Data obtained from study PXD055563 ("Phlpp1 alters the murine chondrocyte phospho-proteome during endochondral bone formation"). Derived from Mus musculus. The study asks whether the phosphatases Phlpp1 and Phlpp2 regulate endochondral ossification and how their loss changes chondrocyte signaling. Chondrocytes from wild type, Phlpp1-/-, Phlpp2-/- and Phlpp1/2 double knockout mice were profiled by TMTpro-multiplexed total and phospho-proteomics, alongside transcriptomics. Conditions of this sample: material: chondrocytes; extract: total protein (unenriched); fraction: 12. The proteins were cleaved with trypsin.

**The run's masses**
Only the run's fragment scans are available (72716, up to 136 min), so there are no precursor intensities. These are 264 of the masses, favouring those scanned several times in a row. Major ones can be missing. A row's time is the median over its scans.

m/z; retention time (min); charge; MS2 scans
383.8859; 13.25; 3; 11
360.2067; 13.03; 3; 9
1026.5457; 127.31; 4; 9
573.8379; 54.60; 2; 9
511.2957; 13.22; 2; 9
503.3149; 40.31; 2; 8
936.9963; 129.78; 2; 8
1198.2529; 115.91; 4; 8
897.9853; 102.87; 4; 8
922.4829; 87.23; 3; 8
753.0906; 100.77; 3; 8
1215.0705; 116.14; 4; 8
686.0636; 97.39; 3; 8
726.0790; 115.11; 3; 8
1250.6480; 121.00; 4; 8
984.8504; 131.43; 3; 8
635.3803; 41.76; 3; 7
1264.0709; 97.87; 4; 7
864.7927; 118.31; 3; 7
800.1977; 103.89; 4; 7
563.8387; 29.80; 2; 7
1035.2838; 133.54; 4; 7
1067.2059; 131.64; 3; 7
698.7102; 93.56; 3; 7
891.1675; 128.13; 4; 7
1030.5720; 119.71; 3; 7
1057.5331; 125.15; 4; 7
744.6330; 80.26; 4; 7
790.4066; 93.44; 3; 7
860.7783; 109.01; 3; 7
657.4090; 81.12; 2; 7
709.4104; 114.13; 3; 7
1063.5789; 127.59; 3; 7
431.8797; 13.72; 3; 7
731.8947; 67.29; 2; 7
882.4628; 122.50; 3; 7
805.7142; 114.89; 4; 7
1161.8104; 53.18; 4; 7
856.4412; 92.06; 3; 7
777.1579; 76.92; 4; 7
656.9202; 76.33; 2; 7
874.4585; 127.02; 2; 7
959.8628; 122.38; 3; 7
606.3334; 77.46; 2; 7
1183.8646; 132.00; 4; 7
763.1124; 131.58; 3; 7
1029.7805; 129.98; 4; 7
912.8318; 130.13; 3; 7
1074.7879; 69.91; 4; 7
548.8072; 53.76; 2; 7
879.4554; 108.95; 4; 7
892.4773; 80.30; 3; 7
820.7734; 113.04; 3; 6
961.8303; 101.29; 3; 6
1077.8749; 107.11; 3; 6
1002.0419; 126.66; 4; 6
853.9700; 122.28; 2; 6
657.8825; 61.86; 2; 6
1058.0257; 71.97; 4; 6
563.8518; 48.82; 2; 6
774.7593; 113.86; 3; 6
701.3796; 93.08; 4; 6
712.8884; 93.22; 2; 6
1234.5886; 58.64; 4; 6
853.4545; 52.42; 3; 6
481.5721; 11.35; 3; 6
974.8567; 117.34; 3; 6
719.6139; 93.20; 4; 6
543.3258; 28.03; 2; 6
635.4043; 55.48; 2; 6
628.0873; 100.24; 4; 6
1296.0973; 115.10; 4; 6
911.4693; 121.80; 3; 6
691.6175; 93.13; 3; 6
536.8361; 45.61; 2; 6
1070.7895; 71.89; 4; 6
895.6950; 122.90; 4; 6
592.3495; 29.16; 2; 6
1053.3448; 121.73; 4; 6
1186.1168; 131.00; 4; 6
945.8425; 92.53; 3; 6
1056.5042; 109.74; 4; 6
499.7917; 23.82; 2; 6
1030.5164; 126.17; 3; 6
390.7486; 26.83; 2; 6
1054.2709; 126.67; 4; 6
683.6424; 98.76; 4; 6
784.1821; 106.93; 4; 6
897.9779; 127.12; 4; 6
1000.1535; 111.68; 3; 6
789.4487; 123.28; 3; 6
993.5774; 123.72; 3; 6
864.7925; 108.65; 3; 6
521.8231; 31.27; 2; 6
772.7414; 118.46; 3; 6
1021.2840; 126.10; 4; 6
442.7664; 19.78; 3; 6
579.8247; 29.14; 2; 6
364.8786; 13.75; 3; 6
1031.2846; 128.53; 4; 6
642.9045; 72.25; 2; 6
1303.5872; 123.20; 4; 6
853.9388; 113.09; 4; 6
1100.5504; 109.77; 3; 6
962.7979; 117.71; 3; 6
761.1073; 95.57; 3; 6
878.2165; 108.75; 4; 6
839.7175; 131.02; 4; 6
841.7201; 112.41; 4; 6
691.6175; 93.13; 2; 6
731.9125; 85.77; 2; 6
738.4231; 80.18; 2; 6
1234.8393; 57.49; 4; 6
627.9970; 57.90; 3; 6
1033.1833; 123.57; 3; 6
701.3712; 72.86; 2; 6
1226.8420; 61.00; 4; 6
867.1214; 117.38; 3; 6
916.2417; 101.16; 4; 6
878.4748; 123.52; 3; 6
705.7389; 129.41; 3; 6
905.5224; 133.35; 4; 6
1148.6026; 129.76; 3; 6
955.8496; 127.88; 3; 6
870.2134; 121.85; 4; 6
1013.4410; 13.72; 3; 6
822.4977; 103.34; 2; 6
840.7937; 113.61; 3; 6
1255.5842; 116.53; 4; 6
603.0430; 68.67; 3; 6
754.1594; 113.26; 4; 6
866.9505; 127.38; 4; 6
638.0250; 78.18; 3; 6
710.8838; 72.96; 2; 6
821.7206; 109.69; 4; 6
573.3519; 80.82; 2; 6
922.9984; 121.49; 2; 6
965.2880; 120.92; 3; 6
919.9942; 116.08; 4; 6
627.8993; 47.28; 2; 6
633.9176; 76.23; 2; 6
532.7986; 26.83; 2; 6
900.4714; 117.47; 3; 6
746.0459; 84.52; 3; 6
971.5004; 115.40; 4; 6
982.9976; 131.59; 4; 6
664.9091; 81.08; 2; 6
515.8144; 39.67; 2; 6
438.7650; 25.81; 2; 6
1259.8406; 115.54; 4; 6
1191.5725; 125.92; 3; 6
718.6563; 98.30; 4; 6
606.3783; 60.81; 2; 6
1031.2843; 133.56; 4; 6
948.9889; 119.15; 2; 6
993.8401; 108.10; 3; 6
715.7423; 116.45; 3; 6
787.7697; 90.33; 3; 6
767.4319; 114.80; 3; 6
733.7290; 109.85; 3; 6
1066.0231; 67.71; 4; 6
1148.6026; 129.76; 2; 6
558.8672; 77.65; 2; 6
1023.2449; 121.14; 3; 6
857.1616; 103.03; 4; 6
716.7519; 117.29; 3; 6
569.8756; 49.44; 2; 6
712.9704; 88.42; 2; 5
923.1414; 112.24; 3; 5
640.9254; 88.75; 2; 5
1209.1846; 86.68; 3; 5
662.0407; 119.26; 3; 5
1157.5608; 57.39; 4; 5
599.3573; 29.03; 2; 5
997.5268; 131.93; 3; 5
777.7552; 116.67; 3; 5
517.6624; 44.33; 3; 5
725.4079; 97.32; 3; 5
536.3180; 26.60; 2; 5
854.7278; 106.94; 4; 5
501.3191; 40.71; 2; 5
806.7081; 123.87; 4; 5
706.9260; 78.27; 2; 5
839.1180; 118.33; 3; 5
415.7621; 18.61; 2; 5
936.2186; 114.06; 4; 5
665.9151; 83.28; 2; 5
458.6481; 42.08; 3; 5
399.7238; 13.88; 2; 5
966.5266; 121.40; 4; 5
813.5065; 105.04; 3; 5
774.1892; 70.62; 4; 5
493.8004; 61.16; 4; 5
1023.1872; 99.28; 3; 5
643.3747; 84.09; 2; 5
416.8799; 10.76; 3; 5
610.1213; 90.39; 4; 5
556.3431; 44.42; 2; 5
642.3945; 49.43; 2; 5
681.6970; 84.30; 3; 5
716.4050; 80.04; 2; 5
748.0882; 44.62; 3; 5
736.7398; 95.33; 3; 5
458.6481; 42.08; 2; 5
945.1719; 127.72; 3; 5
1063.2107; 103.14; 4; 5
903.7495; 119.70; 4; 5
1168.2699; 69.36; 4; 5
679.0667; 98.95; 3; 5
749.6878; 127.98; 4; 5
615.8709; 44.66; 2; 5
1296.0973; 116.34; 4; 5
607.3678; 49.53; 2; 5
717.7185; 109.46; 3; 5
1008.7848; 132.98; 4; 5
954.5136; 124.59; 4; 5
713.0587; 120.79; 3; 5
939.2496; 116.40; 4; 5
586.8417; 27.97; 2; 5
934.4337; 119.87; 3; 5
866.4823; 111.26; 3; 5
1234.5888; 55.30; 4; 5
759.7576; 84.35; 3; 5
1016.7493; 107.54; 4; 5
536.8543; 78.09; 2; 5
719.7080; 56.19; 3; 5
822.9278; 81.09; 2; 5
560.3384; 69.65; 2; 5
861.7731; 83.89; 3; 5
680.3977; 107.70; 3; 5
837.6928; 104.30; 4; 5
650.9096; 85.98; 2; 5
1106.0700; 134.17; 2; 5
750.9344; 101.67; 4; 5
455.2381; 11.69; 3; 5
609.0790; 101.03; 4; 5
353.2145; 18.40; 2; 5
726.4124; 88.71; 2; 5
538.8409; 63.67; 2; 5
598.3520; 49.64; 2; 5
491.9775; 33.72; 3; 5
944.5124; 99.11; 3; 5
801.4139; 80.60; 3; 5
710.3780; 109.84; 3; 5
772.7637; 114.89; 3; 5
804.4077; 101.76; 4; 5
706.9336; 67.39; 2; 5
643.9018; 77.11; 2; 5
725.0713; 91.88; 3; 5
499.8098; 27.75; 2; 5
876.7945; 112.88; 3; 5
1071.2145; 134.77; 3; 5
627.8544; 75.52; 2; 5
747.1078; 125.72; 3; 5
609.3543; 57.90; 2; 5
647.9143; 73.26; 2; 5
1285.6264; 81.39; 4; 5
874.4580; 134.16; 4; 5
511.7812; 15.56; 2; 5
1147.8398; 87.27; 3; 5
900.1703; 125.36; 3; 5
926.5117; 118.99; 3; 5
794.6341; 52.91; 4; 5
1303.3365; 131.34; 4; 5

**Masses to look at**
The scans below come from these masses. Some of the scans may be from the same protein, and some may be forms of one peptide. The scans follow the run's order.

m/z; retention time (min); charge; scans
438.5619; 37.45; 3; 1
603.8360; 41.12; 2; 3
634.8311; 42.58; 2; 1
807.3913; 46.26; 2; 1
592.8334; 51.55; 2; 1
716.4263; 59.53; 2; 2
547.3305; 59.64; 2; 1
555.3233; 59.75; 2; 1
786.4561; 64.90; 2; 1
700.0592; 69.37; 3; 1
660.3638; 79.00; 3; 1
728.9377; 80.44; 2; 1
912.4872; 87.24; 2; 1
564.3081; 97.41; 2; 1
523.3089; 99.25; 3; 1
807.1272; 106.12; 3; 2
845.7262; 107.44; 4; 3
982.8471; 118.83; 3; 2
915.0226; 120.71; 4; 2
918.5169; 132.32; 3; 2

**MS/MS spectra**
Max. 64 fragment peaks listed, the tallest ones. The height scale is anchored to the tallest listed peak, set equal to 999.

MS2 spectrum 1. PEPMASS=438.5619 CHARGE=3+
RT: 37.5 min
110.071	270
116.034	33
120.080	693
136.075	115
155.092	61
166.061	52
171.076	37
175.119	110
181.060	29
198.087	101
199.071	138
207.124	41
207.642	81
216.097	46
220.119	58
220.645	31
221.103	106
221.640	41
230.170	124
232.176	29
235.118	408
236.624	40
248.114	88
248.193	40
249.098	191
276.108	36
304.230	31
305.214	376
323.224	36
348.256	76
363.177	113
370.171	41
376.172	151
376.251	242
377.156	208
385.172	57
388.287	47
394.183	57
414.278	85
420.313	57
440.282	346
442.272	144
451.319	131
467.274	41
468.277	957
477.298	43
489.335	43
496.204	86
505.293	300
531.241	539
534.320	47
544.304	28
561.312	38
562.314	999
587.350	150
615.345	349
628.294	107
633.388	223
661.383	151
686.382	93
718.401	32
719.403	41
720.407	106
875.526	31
Leading candidate: not identified

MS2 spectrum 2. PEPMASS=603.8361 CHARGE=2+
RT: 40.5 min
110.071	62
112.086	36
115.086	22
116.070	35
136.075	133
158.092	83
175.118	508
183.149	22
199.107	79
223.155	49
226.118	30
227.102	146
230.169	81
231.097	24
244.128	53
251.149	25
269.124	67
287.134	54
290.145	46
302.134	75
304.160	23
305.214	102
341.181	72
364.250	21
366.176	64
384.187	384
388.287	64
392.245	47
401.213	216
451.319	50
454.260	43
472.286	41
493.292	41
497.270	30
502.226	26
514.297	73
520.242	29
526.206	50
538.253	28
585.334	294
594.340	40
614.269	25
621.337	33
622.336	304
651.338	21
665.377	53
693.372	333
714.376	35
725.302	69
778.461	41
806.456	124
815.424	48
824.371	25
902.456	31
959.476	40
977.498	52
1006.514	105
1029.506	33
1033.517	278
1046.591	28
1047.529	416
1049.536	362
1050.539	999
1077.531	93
Leading candidate: (+304.21)-STEALPER
ID confidence: 99%
Protein: Utrophin (Utrn, E9Q6R7)
Peak annotations: 112.086 = imm. R-NH3, 158.092 = y1-NH3, 175.118 = y1, 287.134 = y2-NH3, 302.134 = int(TEA), 304.160 = y2, 305.214 = intact tag, 364.250 = a1, 384.187 = y3-NH3, 392.245 = b1, 401.213 = y3, 493.292 = b2, 497.270 = y4-NH3, 514.297 = y4, 585.334 = y5, 594.340 = a3, 622.336 = b3, 665.377 = a4, 693.372 = b4, 714.376 = y6, 778.461 = a5, 806.456 = b5, 815.424 = y7

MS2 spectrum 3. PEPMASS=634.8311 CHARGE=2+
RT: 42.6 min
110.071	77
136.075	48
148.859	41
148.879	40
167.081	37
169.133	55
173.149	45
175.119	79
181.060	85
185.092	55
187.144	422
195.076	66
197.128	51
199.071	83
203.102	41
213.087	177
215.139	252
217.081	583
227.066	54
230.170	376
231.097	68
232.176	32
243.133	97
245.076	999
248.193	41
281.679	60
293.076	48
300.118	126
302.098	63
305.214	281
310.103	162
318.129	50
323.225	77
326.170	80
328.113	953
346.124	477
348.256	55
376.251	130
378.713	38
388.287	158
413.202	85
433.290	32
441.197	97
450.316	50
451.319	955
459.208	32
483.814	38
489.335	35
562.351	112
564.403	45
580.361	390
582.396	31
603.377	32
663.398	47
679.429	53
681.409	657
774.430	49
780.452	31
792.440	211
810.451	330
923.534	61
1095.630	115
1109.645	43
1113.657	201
Leading candidate: DETLETEK(+304.21)
ID confidence: 99%
Protein: Alpha-centractin (Actr1a, P61164)
Peak annotations: 187.144 = int(TL-CO), 197.128 = int(TL-H2O), 203.102 = int(ET-CO), 213.087 = int(ET-H2O), 215.139 = int(TL), 217.081 = a2, 227.066 = b2-H2O, 231.097 = int(ET), 243.133 = int(LE), 245.076 = b2, 305.214 = intact tag, 318.129 = a3, 328.113 = b3-H2O, 346.124 = b3, 441.197 = b4-H2O, 451.319 = y1, 459.208 = b4, 562.351 = y2-H2O, 580.361 = y2, 663.398 = y3-H2O, 681.409 = y3, 792.440 = y4-H2O, 810.451 = y4, 923.534 = y5

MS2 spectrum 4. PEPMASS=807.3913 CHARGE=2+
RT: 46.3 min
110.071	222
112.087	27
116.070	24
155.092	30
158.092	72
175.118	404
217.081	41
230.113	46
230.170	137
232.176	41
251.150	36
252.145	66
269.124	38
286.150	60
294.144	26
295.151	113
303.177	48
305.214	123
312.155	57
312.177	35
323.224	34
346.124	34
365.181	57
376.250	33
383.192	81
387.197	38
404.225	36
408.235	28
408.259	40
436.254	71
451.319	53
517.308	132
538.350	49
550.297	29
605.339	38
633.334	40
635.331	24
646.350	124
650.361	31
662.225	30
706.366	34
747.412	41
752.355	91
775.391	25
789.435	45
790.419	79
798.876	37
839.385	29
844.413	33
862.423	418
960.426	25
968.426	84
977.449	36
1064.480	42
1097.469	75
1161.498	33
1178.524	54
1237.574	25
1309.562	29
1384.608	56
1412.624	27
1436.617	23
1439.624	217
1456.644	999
Leading candidate: (+304.21)-MNSDSEELTQR
ID confidence: 99%
Protein: Utrophin (Utrn, E9Q6R7)
Peak annotations: 112.087 = imm. R-NH3, 158.092 = y1-NH3, 175.118 = y1, 286.150 = y2-NH3, 303.177 = y2, 305.214 = intact tag, 346.124 = int(SEE), 387.197 = y3-NH3, 404.225 = y3, 408.259 = a1, 436.254 = b1, 517.308 = y4, 550.297 = b2, 646.350 = y5, 752.355 = b4, 775.391 = y6, 798.876 = parent-NH3^2+, 839.385 = b5, 844.413 = y7-H2O, 862.423 = y7, 960.426 = y8-NH3, 968.426 = b6, 977.449 = y8, 1064.480 = y9, 1097.469 = b7, 1161.498 = y10-NH3, 1178.524 = y10

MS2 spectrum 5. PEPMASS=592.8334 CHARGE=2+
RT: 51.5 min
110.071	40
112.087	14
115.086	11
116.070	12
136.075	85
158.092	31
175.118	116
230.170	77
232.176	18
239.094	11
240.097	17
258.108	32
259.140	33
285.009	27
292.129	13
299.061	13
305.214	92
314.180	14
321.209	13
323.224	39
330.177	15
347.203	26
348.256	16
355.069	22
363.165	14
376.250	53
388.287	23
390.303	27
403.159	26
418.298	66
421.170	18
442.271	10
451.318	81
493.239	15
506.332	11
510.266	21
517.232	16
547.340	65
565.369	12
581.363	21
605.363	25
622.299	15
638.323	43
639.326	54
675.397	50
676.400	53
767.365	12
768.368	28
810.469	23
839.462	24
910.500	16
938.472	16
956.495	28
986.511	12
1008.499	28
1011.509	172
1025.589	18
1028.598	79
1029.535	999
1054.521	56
Leading candidate: (+304.21)-IEQYATR
ID confidence: 98%
Protein: Utrophin (Utrn, E9Q6R7)
Peak annotations: 112.087 = imm. R-NH3, 136.075 = imm. Y, 158.092 = y1-NH3, 175.118 = y1, 259.140 = y2-NH3, 305.214 = intact tag, 330.177 = y3-NH3, 347.203 = y3, 363.165 = int(QYA), 390.303 = a1, 403.159 = int(EQY-H2O), 418.298 = b1, 421.170 = int(EQY), 493.239 = y4-NH3, 510.266 = y4, 547.340 = b2, 638.323 = y5, 675.397 = b3, 767.365 = y6

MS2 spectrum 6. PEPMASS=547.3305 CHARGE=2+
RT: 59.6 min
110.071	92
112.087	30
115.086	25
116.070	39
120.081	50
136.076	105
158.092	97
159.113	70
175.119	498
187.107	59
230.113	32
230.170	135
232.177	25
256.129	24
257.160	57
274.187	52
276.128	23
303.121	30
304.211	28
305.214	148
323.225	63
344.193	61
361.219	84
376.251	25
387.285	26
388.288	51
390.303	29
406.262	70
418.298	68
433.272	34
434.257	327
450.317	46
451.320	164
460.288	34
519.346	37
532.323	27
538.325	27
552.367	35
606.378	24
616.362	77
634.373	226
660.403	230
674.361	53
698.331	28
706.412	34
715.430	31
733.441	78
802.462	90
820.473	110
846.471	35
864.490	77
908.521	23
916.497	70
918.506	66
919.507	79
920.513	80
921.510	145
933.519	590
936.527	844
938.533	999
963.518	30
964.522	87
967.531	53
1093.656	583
Leading candidate: (+304.21)-ELSVSVR
ID confidence: 98%
Protein: Utrophin (Utrn, E9Q6R7)
Peak annotations: 112.087 = imm. R-NH3, 158.092 = y1-NH3, 175.119 = y1, 257.160 = y2-NH3, 274.187 = y2, 305.214 = intact tag, 344.193 = y3-NH3, 361.219 = y3, 406.262 = a1, 434.257 = b1, 460.288 = y4, 519.346 = a2, 538.325 = parent-H2O^2+, 606.378 = a3, 616.362 = b3-H2O, 634.373 = b3, 660.403 = y6, 715.430 = b4-H2O, 733.441 = b4, 802.462 = b5-H2O, 820.473 = b5, 1093.656 = parent

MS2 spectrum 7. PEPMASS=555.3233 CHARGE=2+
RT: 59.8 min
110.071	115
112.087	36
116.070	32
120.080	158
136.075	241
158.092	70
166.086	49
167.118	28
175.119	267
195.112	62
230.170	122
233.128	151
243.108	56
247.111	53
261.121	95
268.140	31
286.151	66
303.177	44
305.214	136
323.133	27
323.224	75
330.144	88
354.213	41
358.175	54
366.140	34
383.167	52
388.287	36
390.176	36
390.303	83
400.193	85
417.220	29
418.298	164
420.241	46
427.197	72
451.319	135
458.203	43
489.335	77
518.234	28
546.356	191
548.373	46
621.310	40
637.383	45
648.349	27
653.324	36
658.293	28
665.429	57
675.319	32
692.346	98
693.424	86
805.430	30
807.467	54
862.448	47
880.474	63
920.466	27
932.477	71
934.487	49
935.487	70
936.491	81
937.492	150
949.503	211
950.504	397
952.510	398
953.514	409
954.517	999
Leading candidate: (+304.21)-LAGFNQR
ID confidence: 99%
Protein: Utrophin (Utrn, E9Q6R7)
Peak annotations: 112.087 = imm. R-NH3, 120.080 = imm. F, 158.092 = y1-NH3, 175.119 = y1, 286.151 = y2-NH3, 303.177 = y2, 305.214 = intact tag, 390.176 = int(FNQ), 390.303 = a1, 400.193 = y3-NH3, 417.220 = y3, 418.298 = b1, 489.335 = b2, 546.356 = b3, 621.310 = y5, 665.429 = a4, 675.319 = y6-NH3, 692.346 = y6, 693.424 = b4, 807.467 = b5

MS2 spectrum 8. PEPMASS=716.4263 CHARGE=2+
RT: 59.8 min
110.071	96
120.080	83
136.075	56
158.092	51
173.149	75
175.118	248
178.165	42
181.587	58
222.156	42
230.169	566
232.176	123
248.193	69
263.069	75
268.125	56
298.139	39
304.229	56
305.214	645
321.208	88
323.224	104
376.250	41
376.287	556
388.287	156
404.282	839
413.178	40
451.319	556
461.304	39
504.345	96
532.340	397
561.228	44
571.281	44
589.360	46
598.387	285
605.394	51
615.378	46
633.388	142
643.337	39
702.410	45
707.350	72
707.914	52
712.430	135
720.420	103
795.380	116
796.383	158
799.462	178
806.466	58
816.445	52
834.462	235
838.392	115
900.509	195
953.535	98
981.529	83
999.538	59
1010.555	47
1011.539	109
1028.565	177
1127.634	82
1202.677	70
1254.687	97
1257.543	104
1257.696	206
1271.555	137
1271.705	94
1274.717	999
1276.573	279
Leading candidate: (+304.21)-VQTSNFK(+304.21)
ID confidence: 99%
Protein: Utrophin (Utrn, E9Q6R7)
Peak annotations: 120.080 = imm. F, 305.214 = intact tag, 376.287 = a1, 404.282 = b1, 451.319 = y1, 504.345 = a2, 532.340 = b2, 598.387 = y2, 605.394 = a3, 615.378 = b3-H2O, 633.388 = b3, 702.410 = b4-H2O, 707.914 = parent-NH3^2+, 712.430 = y3, 720.420 = b4, 799.462 = y4, 806.466 = a5, 816.445 = b5-H2O, 834.462 = b5, 900.509 = y5, 953.535 = a6, 981.529 = b6, 1010.555 = y6-H2O, 1011.539 = y6-NH3, 1028.565 = y6

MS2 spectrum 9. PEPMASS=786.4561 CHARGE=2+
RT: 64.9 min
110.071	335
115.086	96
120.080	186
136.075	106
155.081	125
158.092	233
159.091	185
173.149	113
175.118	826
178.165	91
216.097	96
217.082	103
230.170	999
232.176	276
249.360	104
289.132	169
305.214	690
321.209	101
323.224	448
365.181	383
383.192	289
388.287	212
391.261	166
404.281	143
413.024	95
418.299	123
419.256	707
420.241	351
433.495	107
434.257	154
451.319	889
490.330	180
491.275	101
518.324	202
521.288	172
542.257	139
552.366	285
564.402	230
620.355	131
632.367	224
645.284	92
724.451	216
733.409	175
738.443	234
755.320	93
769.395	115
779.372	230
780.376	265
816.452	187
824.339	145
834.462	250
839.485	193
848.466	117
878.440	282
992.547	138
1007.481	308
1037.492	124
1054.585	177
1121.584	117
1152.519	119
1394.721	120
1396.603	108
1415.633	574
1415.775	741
Leading candidate: (+304.21)-NVNTTWTK(+304.21)
ID confidence: 99%
Protein: Utrophin (Utrn, E9Q6R7)
Peak annotations: 159.091 = imm. W, 305.214 = intact tag, 391.261 = a1, 419.256 = b1, 451.319 = y1, 490.330 = a2, 518.324 = b2, 552.366 = y2, 632.367 = b3, 733.409 = b4, 738.443 = y3, 816.452 = b5-H2O, 834.462 = b5, 839.485 = y4, 1054.585 = y6, 1121.584 = b7

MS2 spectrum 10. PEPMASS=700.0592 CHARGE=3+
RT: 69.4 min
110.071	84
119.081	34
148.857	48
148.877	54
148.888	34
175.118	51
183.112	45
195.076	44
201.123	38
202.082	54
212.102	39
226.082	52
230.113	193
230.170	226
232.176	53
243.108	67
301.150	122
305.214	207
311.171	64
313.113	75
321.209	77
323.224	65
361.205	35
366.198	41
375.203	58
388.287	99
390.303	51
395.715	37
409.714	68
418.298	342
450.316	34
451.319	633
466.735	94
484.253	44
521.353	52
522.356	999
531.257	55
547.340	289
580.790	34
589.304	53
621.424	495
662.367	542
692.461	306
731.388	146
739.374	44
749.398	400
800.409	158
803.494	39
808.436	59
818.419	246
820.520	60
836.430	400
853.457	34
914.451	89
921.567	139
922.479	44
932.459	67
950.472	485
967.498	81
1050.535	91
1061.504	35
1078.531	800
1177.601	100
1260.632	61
Leading candidate: (+304.21)-LEDSSNQVTQAVAK(+304.21)
ID confidence: 99%
Protein: Utrophin (Utrn, E9Q6R7)
Peak annotations: 183.112 = int(VT-H2O), 201.123 = int(VT), 202.082 = int(SN), 212.102 = int(TQ-H2O), 230.113 = int(TQ), 243.108 = int(NQ), 301.150 = int(TQA), 305.214 = intact tag, 390.303 = a1, 418.298 = b1, 451.319 = y1, 522.356 = y2, 547.340 = b2, 621.424 = y3, 662.367 = b3, 692.461 = y4, 731.388 = b4-H2O, 749.398 = b4, 803.494 = y5-NH3, 808.436 = a5, 818.419 = b5-H2O, 820.520 = y5, 836.430 = b5, 921.567 = y6, 922.479 = a6, 932.459 = b6-H2O, 950.472 = b6, 1050.535 = a7, 1061.504 = b7-NH3, 1078.531 = b7, 1177.601 = b8, 1260.632 = b9-H2O

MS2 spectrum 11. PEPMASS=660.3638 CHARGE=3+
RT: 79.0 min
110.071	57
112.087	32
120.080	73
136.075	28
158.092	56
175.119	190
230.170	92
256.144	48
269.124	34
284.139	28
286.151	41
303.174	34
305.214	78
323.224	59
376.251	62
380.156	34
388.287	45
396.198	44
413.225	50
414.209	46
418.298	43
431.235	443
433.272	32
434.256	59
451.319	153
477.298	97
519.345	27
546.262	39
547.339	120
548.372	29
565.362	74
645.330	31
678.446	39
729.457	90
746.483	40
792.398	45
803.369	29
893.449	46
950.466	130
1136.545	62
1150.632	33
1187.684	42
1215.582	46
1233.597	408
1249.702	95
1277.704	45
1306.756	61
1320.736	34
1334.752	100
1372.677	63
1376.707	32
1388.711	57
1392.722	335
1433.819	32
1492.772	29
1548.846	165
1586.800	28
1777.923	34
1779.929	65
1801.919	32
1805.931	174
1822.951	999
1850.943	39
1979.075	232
Leading candidate: (+304.21)-ATIRPWGTFVDQQR
ID confidence: 99%
Protein: Prenylated Rab acceptor protein 1 (Rabac1, Q9Z0S9)
Peak annotations: 112.087 = imm. R-NH3, 120.080 = imm. F, 158.092 = y1-NH3, 175.119 = y1, 256.144 = int(PW-CO), 284.139 = int(PW), 286.151 = y2-NH3, 303.174 = y2, 305.214 = intact tag, 376.251 = b1, 413.225 = y3-H2O, 414.209 = y3-NH3, 431.235 = y3, 477.298 = b2, 546.262 = y4, 645.330 = y5, 729.457 = b4-NH3, 746.483 = b4, 792.398 = y6, 893.449 = y7, 950.466 = y8, 1136.545 = y9, 1187.684 = b8, 1215.582 = y10-H2O, 1233.597 = y10, 1306.756 = a9, 1334.752 = b9, 1372.677 = y11-NH3, 1433.819 = b10, 1548.846 = b11, 1586.800 = y13-NH3, 1979.075 = parent

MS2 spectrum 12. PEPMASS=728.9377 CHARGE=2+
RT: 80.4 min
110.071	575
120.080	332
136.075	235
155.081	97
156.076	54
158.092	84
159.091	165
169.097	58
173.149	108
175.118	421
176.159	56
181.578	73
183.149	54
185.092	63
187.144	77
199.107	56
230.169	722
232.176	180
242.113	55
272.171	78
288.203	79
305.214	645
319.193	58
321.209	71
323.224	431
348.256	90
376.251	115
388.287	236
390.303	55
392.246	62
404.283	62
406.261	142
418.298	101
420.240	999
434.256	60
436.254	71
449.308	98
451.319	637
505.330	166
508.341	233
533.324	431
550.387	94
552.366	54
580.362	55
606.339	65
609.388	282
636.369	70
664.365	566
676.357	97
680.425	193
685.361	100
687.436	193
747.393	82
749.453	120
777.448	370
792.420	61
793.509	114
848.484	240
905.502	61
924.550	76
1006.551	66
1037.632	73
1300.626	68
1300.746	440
Leading candidate: (+304.21)-DIMLATGK(+304.21)
ID confidence: 99%
Protein: Fatty acid synthase (Fasn, P19096)
Peak annotations: 305.214 = intact tag, 392.246 = a1, 420.240 = b1, 451.319 = y1, 505.330 = a2, 508.341 = y2, 533.324 = b2, 609.388 = y3, 636.369 = a3, 664.365 = b3, 680.425 = y4, 749.453 = a4, 777.448 = b4, 793.509 = y5, 848.484 = b5, 924.550 = y6, 1006.551 = b7, 1037.632 = y7

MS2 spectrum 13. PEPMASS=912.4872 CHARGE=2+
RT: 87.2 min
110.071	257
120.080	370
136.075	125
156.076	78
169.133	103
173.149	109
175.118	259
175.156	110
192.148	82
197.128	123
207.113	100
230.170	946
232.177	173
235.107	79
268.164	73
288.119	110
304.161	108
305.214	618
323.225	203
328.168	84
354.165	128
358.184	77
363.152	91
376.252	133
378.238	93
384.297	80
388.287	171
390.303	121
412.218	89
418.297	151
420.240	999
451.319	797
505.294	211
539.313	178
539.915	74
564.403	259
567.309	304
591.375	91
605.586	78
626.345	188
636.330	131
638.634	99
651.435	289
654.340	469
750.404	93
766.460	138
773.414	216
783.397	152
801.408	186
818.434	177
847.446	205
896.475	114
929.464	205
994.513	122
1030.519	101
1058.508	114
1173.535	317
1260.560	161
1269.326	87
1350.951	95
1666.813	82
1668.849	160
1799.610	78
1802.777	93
Leading candidate: (+304.21)-DFSFQEDSLK(+304.21)
ID confidence: 99%
Protein: Utrophin (Utrn, E9Q6R7)
Peak annotations: 120.080 = imm. F, 207.113 = int(FS-CO), 235.107 = int(FS), 305.214 = intact tag, 420.240 = b1, 451.319 = y1, 539.313 = a2, 564.403 = y2, 567.309 = b2, 626.345 = a3, 636.330 = b3-H2O, 651.435 = y3, 654.340 = b3, 766.460 = y4, 773.414 = a4, 783.397 = b4-H2O, 801.408 = b4, 929.464 = b5, 1030.519 = a6, 1058.508 = b6, 1173.535 = b7, 1260.560 = b8

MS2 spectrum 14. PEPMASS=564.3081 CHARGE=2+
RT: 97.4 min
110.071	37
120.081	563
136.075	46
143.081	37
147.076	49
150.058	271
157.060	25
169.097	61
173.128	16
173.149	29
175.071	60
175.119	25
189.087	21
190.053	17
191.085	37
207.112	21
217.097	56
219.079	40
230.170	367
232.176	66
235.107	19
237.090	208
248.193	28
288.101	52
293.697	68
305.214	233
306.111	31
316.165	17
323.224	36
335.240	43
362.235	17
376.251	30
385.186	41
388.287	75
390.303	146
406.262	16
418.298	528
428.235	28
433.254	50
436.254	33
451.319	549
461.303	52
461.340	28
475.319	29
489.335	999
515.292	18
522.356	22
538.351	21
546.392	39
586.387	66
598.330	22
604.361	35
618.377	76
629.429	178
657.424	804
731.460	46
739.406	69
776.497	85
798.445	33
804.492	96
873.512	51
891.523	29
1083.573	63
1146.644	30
Leading candidate: (+304.21)-IAPAFSSM
ID confidence: 99%
Protein: Thioredoxin-like protein 1 (Txnl1, Q8CDN6)
Peak annotations: 120.081 = imm. F, 147.076 = int(SS-CO), 150.058 = y1, 157.060 = int(SS-H2O), 169.097 = int(AP), 175.071 = int(SS), 207.112 = int(FS-CO), 217.097 = int(FS-H2O), 219.079 = y2-H2O, 235.107 = int(FS), 237.090 = y2, 305.214 = intact tag, 306.111 = y3-H2O, 316.165 = int(PAF), 390.303 = a1, 418.298 = b1, 461.340 = a2, 489.335 = b2, 586.387 = b3, 629.429 = a4, 657.424 = b4, 776.497 = a5, 804.492 = b5, 873.512 = b6-H2O, 891.523 = b6

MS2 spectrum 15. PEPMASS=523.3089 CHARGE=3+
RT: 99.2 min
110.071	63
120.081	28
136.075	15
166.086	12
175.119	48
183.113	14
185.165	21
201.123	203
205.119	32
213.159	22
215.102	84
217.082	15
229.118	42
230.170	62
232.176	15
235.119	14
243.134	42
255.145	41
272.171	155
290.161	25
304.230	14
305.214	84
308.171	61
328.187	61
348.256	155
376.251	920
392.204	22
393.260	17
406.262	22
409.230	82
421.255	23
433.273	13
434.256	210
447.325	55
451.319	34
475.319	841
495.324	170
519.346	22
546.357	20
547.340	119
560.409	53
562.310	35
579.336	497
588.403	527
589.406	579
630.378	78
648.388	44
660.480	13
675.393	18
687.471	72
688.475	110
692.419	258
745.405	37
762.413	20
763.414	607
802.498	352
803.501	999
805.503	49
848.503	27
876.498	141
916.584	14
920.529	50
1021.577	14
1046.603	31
Leading candidate: (+304.21)-ELTDLLGLHPR
ID confidence: 99%
Protein: Utrophin (Utrn, E9Q6R7)
Peak annotations: 110.071 = imm. H, 175.119 = y1, 205.119 = y3^2+, 255.145 = y2-NH3, 272.171 = y2, 305.214 = intact tag, 308.171 = int(GLH), 392.204 = y3-NH3, 406.262 = a1, 409.230 = y3, 421.255 = int(LGLH), 434.256 = b1, 519.346 = a2, 547.340 = b2, 562.310 = y5-NH3, 579.336 = y5, 630.378 = b3-H2O, 648.388 = b3, 675.393 = y6-NH3, 692.419 = y6, 745.405 = b4-H2O, 763.414 = b4, 805.503 = y7, 848.503 = a5, 876.498 = b5, 920.529 = y8, 1021.577 = y9, 1046.603 = b7

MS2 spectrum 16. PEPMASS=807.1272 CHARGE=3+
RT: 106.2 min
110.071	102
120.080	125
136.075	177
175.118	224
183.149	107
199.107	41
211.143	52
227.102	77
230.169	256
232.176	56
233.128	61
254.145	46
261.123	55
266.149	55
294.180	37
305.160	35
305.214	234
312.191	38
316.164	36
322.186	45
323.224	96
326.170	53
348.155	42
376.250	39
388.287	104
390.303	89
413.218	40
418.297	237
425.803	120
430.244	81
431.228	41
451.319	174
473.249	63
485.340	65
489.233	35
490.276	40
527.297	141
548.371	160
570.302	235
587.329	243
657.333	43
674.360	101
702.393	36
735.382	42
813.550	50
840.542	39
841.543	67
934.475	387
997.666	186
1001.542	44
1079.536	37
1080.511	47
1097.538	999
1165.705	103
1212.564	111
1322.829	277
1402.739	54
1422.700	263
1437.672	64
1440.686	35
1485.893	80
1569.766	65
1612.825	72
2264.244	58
Leading candidate: (+304.21)-LK(+304.21)FPIDYPYSPPAFR
ID confidence: 99%
Protein: Ubiquitin-conjugating enzyme E2 R1 (Cdc34, Q8CFI2)
Peak annotations: 120.080 = imm. F, 136.075 = imm. Y, 175.118 = y1, 183.149 = int(PI-CO), 211.143 = int(PI), 233.128 = int(YP-CO), 261.123 = int(YP), 266.149 = int(PPA), 305.160 = y2-NH3, 305.214 = intact tag, 316.164 = int(PAF), 322.186 = y2, 326.170 = int(PID), 348.155 = int(PYS), 390.303 = a1, 413.218 = int(PPAF), 418.297 = b1, 425.803 = b2^2+, 473.249 = y4-NH3, 489.233 = int(PIDY), 490.276 = y4, 570.302 = y5-NH3, 587.329 = y5, 657.333 = y6-NH3, 674.360 = y6, 934.475 = y8, 997.666 = b3, 1001.542 = y14^2+, 1079.536 = y9-H2O, 1080.511 = y9-NH3, 1097.538 = y9, 1212.564 = y10, 1322.829 = b6, 1422.700 = y12, 1485.893 = b7, 1569.766 = y13

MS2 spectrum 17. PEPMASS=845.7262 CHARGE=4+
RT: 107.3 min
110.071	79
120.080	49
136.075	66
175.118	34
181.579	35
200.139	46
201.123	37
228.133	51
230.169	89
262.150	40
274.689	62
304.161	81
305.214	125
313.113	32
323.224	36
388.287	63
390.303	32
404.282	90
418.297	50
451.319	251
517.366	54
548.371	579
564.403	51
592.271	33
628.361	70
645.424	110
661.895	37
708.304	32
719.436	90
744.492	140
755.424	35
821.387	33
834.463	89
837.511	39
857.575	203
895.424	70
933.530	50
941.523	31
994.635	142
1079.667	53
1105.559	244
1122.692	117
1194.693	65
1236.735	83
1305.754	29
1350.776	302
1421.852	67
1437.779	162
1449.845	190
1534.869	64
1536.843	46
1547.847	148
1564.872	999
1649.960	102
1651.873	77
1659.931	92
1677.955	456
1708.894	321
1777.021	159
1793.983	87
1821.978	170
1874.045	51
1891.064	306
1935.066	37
Leading candidate: (+304.21)-VLQVLHQNNVDLVNIGGTDIVDGNPK(+304.21)
ID confidence: 99%
Protein: Utrophin (Utrn, E9Q6R7)
Peak annotations: 110.071 = imm. H, 200.139 = int(QV-CO), 228.133 = int(QV), 274.689 = y2^2+, 305.214 = intact tag, 404.282 = b1, 451.319 = y1, 517.366 = b2, 548.371 = y2, 645.424 = b3, 719.436 = y4, 744.492 = b4, 834.463 = y5, 857.575 = b5, 933.530 = y6, 994.635 = b6, 1122.692 = b7, 1236.735 = b8, 1350.776 = b9, 1421.852 = a10, 1449.845 = b10, 1547.847 = b11-NH3, 1564.872 = b11, 1649.960 = a12, 1659.931 = b12-H2O, 1677.955 = b12, 1777.021 = b13, 1874.045 = b14-NH3, 1891.064 = b14

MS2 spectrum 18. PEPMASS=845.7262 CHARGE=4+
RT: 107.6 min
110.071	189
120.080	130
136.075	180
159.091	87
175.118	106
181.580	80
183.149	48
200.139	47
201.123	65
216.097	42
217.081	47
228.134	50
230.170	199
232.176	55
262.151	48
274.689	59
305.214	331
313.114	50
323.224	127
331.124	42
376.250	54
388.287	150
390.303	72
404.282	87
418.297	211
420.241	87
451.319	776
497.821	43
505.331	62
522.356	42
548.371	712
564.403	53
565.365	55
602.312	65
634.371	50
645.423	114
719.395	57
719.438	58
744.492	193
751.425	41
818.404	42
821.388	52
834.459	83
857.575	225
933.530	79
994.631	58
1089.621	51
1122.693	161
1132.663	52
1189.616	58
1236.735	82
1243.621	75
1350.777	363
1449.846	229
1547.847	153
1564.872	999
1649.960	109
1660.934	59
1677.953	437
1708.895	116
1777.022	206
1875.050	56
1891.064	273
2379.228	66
Same precursor as scan 17 and at about the same time. Recurring here: that scan's b13, b14, y1, y2, y2^2+, y4, y5 and y6.
Leading candidate: (+304.21)-VLQVLHQNNVDLVNIGGTDIVDGNPK(+304.21)
ID confidence: 99%
Protein: Utrophin (Utrn, E9Q6R7)
Peak annotations: 110.071 = imm. H, 200.139 = int(QV-CO), 216.097 = int(GGT), 217.081 = int(TD), 228.134 = int(QV), 274.689 = y2^2+, 305.214 = intact tag, 331.124 = int(GGTD), 404.282 = b1, 451.319 = y1, 497.821 = b6^2+, 548.371 = y2, 645.423 = b3, 719.438 = y4, 744.492 = b4, 834.459 = y5, 857.575 = b5, 933.530 = y6, 994.631 = b6, 1122.693 = b7, 1236.735 = b8, 1350.777 = b9, 1449.846 = b10, 1547.847 = b11-NH3, 1564.872 = b11, 1649.960 = a12, 1660.934 = b12-NH3, 1677.953 = b12, 1777.022 = b13, 1891.064 = b14

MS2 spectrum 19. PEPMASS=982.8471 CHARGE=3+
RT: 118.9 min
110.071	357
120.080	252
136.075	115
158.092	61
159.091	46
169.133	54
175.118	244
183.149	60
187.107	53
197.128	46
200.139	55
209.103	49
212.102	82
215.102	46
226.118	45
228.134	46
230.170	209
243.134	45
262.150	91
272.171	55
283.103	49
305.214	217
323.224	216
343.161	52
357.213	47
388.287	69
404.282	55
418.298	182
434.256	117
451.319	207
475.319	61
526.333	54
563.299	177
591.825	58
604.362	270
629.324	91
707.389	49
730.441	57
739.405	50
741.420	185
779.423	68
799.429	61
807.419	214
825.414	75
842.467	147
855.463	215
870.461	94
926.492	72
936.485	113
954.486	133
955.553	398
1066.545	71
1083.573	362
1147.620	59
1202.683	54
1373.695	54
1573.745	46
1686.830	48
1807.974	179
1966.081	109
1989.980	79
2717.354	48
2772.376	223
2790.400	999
Leading candidate: (+304.21)-GPSIALDTAC(+57.02)SSSLLALQNAYQAIR with a sodium ion in place of a proton (+21.982 Da) (unlocalised)
ID confidence: 40%
Protein: Fatty acid synthase (Fasn, P19096), if the peptide is right
Peak annotations: 136.075 = imm. Y, 158.092 = y1-NH3, 175.118 = y1, 305.214 = intact tag, 730.441 = b5, 1147.620 = y10, 1573.745 = b13, 1686.830 = b14

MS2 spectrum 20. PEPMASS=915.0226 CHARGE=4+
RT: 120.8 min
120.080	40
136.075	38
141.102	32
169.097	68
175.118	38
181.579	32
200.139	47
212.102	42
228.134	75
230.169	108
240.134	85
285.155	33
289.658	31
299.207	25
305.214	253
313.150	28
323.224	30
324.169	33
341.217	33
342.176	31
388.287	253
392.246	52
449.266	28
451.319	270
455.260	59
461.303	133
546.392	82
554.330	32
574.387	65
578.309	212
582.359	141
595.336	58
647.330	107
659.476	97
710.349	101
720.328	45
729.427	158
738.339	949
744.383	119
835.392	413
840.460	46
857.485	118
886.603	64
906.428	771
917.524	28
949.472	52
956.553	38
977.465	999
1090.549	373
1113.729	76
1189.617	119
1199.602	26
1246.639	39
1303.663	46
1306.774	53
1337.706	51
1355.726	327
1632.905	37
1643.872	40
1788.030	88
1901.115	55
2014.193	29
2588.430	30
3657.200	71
Leading candidate: (+304.21)-SGEC(+57.02)PAALVGGINLLLK(+304.21)PNTSVQFMK(+304.21)
ID confidence: 99%
Protein: Fatty acid synthase (Fasn, P19096)
Peak annotations: 120.080 = imm. F, 141.102 = int(PA-CO), 169.097 = int(PA), 200.139 = int(IN-CO), 212.102 = int(PN), 228.134 = int(IN), 240.134 = int(PAA), 285.155 = int(GIN), 305.214 = intact tag, 313.150 = int(PNT), 341.217 = int(INL), 342.176 = int(GGIN), 392.246 = b1, 449.266 = b2, 451.319 = y1, 546.392 = int(LK(+304.21)), 578.309 = b3, 582.359 = y2, 659.476 = int(LLK(+304.21)), 710.349 = a4, 720.328 = b4-H2O, 729.427 = y3, 738.339 = b4, 835.392 = b5, 840.460 = y4-NH3, 857.485 = y4, 906.428 = b6, 949.472 = a7, 956.553 = y5, 977.465 = b7, 1090.549 = b8, 1189.617 = b9, 1246.639 = b10, 1303.663 = b11, 1337.706 = y9-H2O, 1355.726 = y9, 1643.872 = b14, 1788.030 = y10, 1901.115 = y11, 2014.193 = y12

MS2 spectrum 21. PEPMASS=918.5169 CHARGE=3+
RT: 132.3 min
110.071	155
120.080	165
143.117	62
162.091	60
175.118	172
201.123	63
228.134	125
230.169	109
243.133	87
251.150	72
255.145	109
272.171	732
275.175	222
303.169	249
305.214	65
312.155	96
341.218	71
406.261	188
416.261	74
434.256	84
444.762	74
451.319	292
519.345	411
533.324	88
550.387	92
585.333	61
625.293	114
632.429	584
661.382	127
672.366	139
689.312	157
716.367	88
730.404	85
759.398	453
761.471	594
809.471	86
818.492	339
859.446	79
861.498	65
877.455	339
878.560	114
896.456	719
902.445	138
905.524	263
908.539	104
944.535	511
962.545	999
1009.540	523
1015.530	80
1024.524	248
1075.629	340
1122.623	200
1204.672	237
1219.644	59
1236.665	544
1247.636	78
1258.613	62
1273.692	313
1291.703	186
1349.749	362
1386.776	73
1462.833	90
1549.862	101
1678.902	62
Leading candidate: (+304.21)-TLLEGSGLESIINIIHSSLAEPR
ID confidence: 99%
Protein: Fatty acid synthase (Fasn, P19096)
Peak annotations: 110.071 = imm. H, 175.118 = y1, 201.123 = int(SI), 228.134 = int(IN), 243.133 = int(LE), 251.150 = int(IH), 255.145 = y2-NH3, 272.171 = y2, 305.214 = intact tag, 341.218 = int(IIN), 406.261 = b1, 519.345 = b2, 585.333 = y5, 632.429 = b3, 672.366 = y6, 759.398 = y7, 761.471 = b4, 818.492 = b5, 896.456 = y8, 905.524 = b6, 944.535 = b7-H2O, 962.545 = b7, 1009.540 = y9, 1075.629 = b8, 1122.623 = y10, 1204.672 = b9, 1219.644 = y11-NH3, 1236.665 = y11, 1273.692 = b10-H2O, 1291.703 = b10, 1349.749 = y12, 1386.776 = b11-H2O, 1462.833 = y13, 1549.862 = y14, 1678.902 = y15
Probably mixed in: (+304.21)-EVQSEFIEVMNEIWANDQIR (3+), giving 416.261 = y3, 533.324 = b2, 661.382 = b3, 716.367 = y6, 877.455 = b5, 902.445 = y7, 1015.530 = y8, 1024.524 = b6, 1258.613 = y10

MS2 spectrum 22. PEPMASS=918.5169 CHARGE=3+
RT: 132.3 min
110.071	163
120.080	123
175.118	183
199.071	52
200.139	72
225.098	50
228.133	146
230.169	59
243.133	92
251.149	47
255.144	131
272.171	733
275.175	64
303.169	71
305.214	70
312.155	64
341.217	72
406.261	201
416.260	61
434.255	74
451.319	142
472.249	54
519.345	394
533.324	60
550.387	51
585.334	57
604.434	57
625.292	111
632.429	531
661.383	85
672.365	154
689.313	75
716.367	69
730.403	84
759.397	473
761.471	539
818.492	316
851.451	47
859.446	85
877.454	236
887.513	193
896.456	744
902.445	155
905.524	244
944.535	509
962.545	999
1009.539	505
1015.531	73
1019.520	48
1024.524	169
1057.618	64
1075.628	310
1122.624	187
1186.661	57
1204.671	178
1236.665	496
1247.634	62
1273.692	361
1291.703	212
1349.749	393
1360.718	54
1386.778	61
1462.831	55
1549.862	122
Same precursor as scan 21 and at about the same time. Shared peaks include scan 21's y7, y8, y9, y10, y11, y12, y13 and y14.
Leading candidate: (+304.21)-TLLEGSGLESIINIIHSSLAEPR
ID confidence: 99%
Protein: Fatty acid synthase (Fasn, P19096)
Peak annotations: 110.071 = imm. H, 175.118 = y1, 200.139 = int(IN-CO), 225.098 = int(HS), 228.133 = int(IN), 243.133 = int(LE), 251.149 = int(IH), 255.144 = y2-NH3, 272.171 = y2, 305.214 = intact tag, 341.217 = int(IIN), 406.261 = b1, 472.249 = y4, 519.345 = b2, 585.334 = y5, 604.434 = a3, 632.429 = b3, 672.365 = y6, 759.397 = y7, 761.471 = b4, 818.492 = b5, 887.513 = b6-H2O, 896.456 = y8, 905.524 = b6, 944.535 = b7-H2O, 962.545 = b7, 1009.539 = y9, 1057.618 = b8-H2O, 1075.628 = b8, 1122.624 = y10, 1186.661 = b9-H2O, 1204.671 = b9, 1236.665 = y11, 1273.692 = b10-H2O, 1291.703 = b10, 1349.749 = y12, 1386.778 = b11-H2O, 1462.831 = y13, 1549.862 = y14
Probably mixed in: (+304.21)-EVQSEFIEVMNEIWANDQIR (3+), giving 416.260 = y3, 533.324 = b2, 661.383 = b3, 716.367 = y6, 877.454 = b5, 902.445 = y7, 1015.531 = y8, 1024.524 = b6

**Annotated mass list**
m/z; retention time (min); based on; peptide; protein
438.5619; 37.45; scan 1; not assigned; -
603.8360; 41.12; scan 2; (+304.21)-STEALPER; Utrn
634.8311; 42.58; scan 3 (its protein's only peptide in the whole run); DETLETEK(+304.21); Actr1a (rests on one peptide)
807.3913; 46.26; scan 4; (+304.21)-MNSDSEELTQR; Utrn
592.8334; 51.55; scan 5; (+304.21)-IEQYATR; Utrn
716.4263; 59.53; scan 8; (+304.21)-VQTSNFK(+304.21); Utrn
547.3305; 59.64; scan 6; (+304.21)-ELSVSVR; Utrn
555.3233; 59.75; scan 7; (+304.21)-LAGFNQR; Utrn
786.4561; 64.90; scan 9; (+304.21)-NVNTTWTK(+304.21); Utrn
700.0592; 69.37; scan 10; (+304.21)-LEDSSNQVTQAVAK(+304.21); Utrn
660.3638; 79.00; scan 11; (+304.21)-ATIRPWGTFVDQQR; Rabac1
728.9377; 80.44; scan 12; (+304.21)-DIMLATGK(+304.21); Fasn
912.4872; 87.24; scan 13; (+304.21)-DFSFQEDSLK(+304.21); Utrn
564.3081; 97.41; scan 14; (+304.21)-IAPAFSSM; Txnl1
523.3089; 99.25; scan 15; (+304.21)-ELTDLLGLHPR; Utrn
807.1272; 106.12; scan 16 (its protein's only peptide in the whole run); (+304.21)-LK(+304.21)FPIDYPYSPPAFR; Cdc34 (rests on one peptide)
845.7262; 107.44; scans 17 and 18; (+304.21)-VLQVLHQNNVDLVNIGGTDIVDGNPK(+304.21); Utrn
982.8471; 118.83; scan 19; (+304.21)-GPSIALDTAC(+57.02)SSSLLALQNAYQAIR with a sodium ion in place of a proton (+21.982 Da); the site is not settled (only a guess); Fasn, if the peptide is right
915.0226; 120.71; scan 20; (+304.21)-SGEC(+57.02)PAALVGGINLLLK(+304.21)PNTSVQFMK(+304.21); Fasn
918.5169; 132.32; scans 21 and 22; (+304.21)-TLLEGSGLESIINIIHSSLAEPR; Fasn

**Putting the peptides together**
- Scans 2, 4, 5, 6, 7, 8, 9, 10, 13, 15, 17 and 18: 11 peptides of Utrophin (Utrn, E9Q6R7). These scans cover residues 96-121, 555-561, 565-571, 610-620, 628-641, 844-854, 1258-1265, 1902-1911, 2058-2064, 2166-2173 and 3192-3198 of its 3430 residues.
- Scans 12, 20, 21 and 22: 3 peptides of Fatty acid synthase (Fasn, P19096). These scans cover residues 177-202, 1568-1575 and 2476-2498 of its 2504 residues. Scan 19 may belong here too.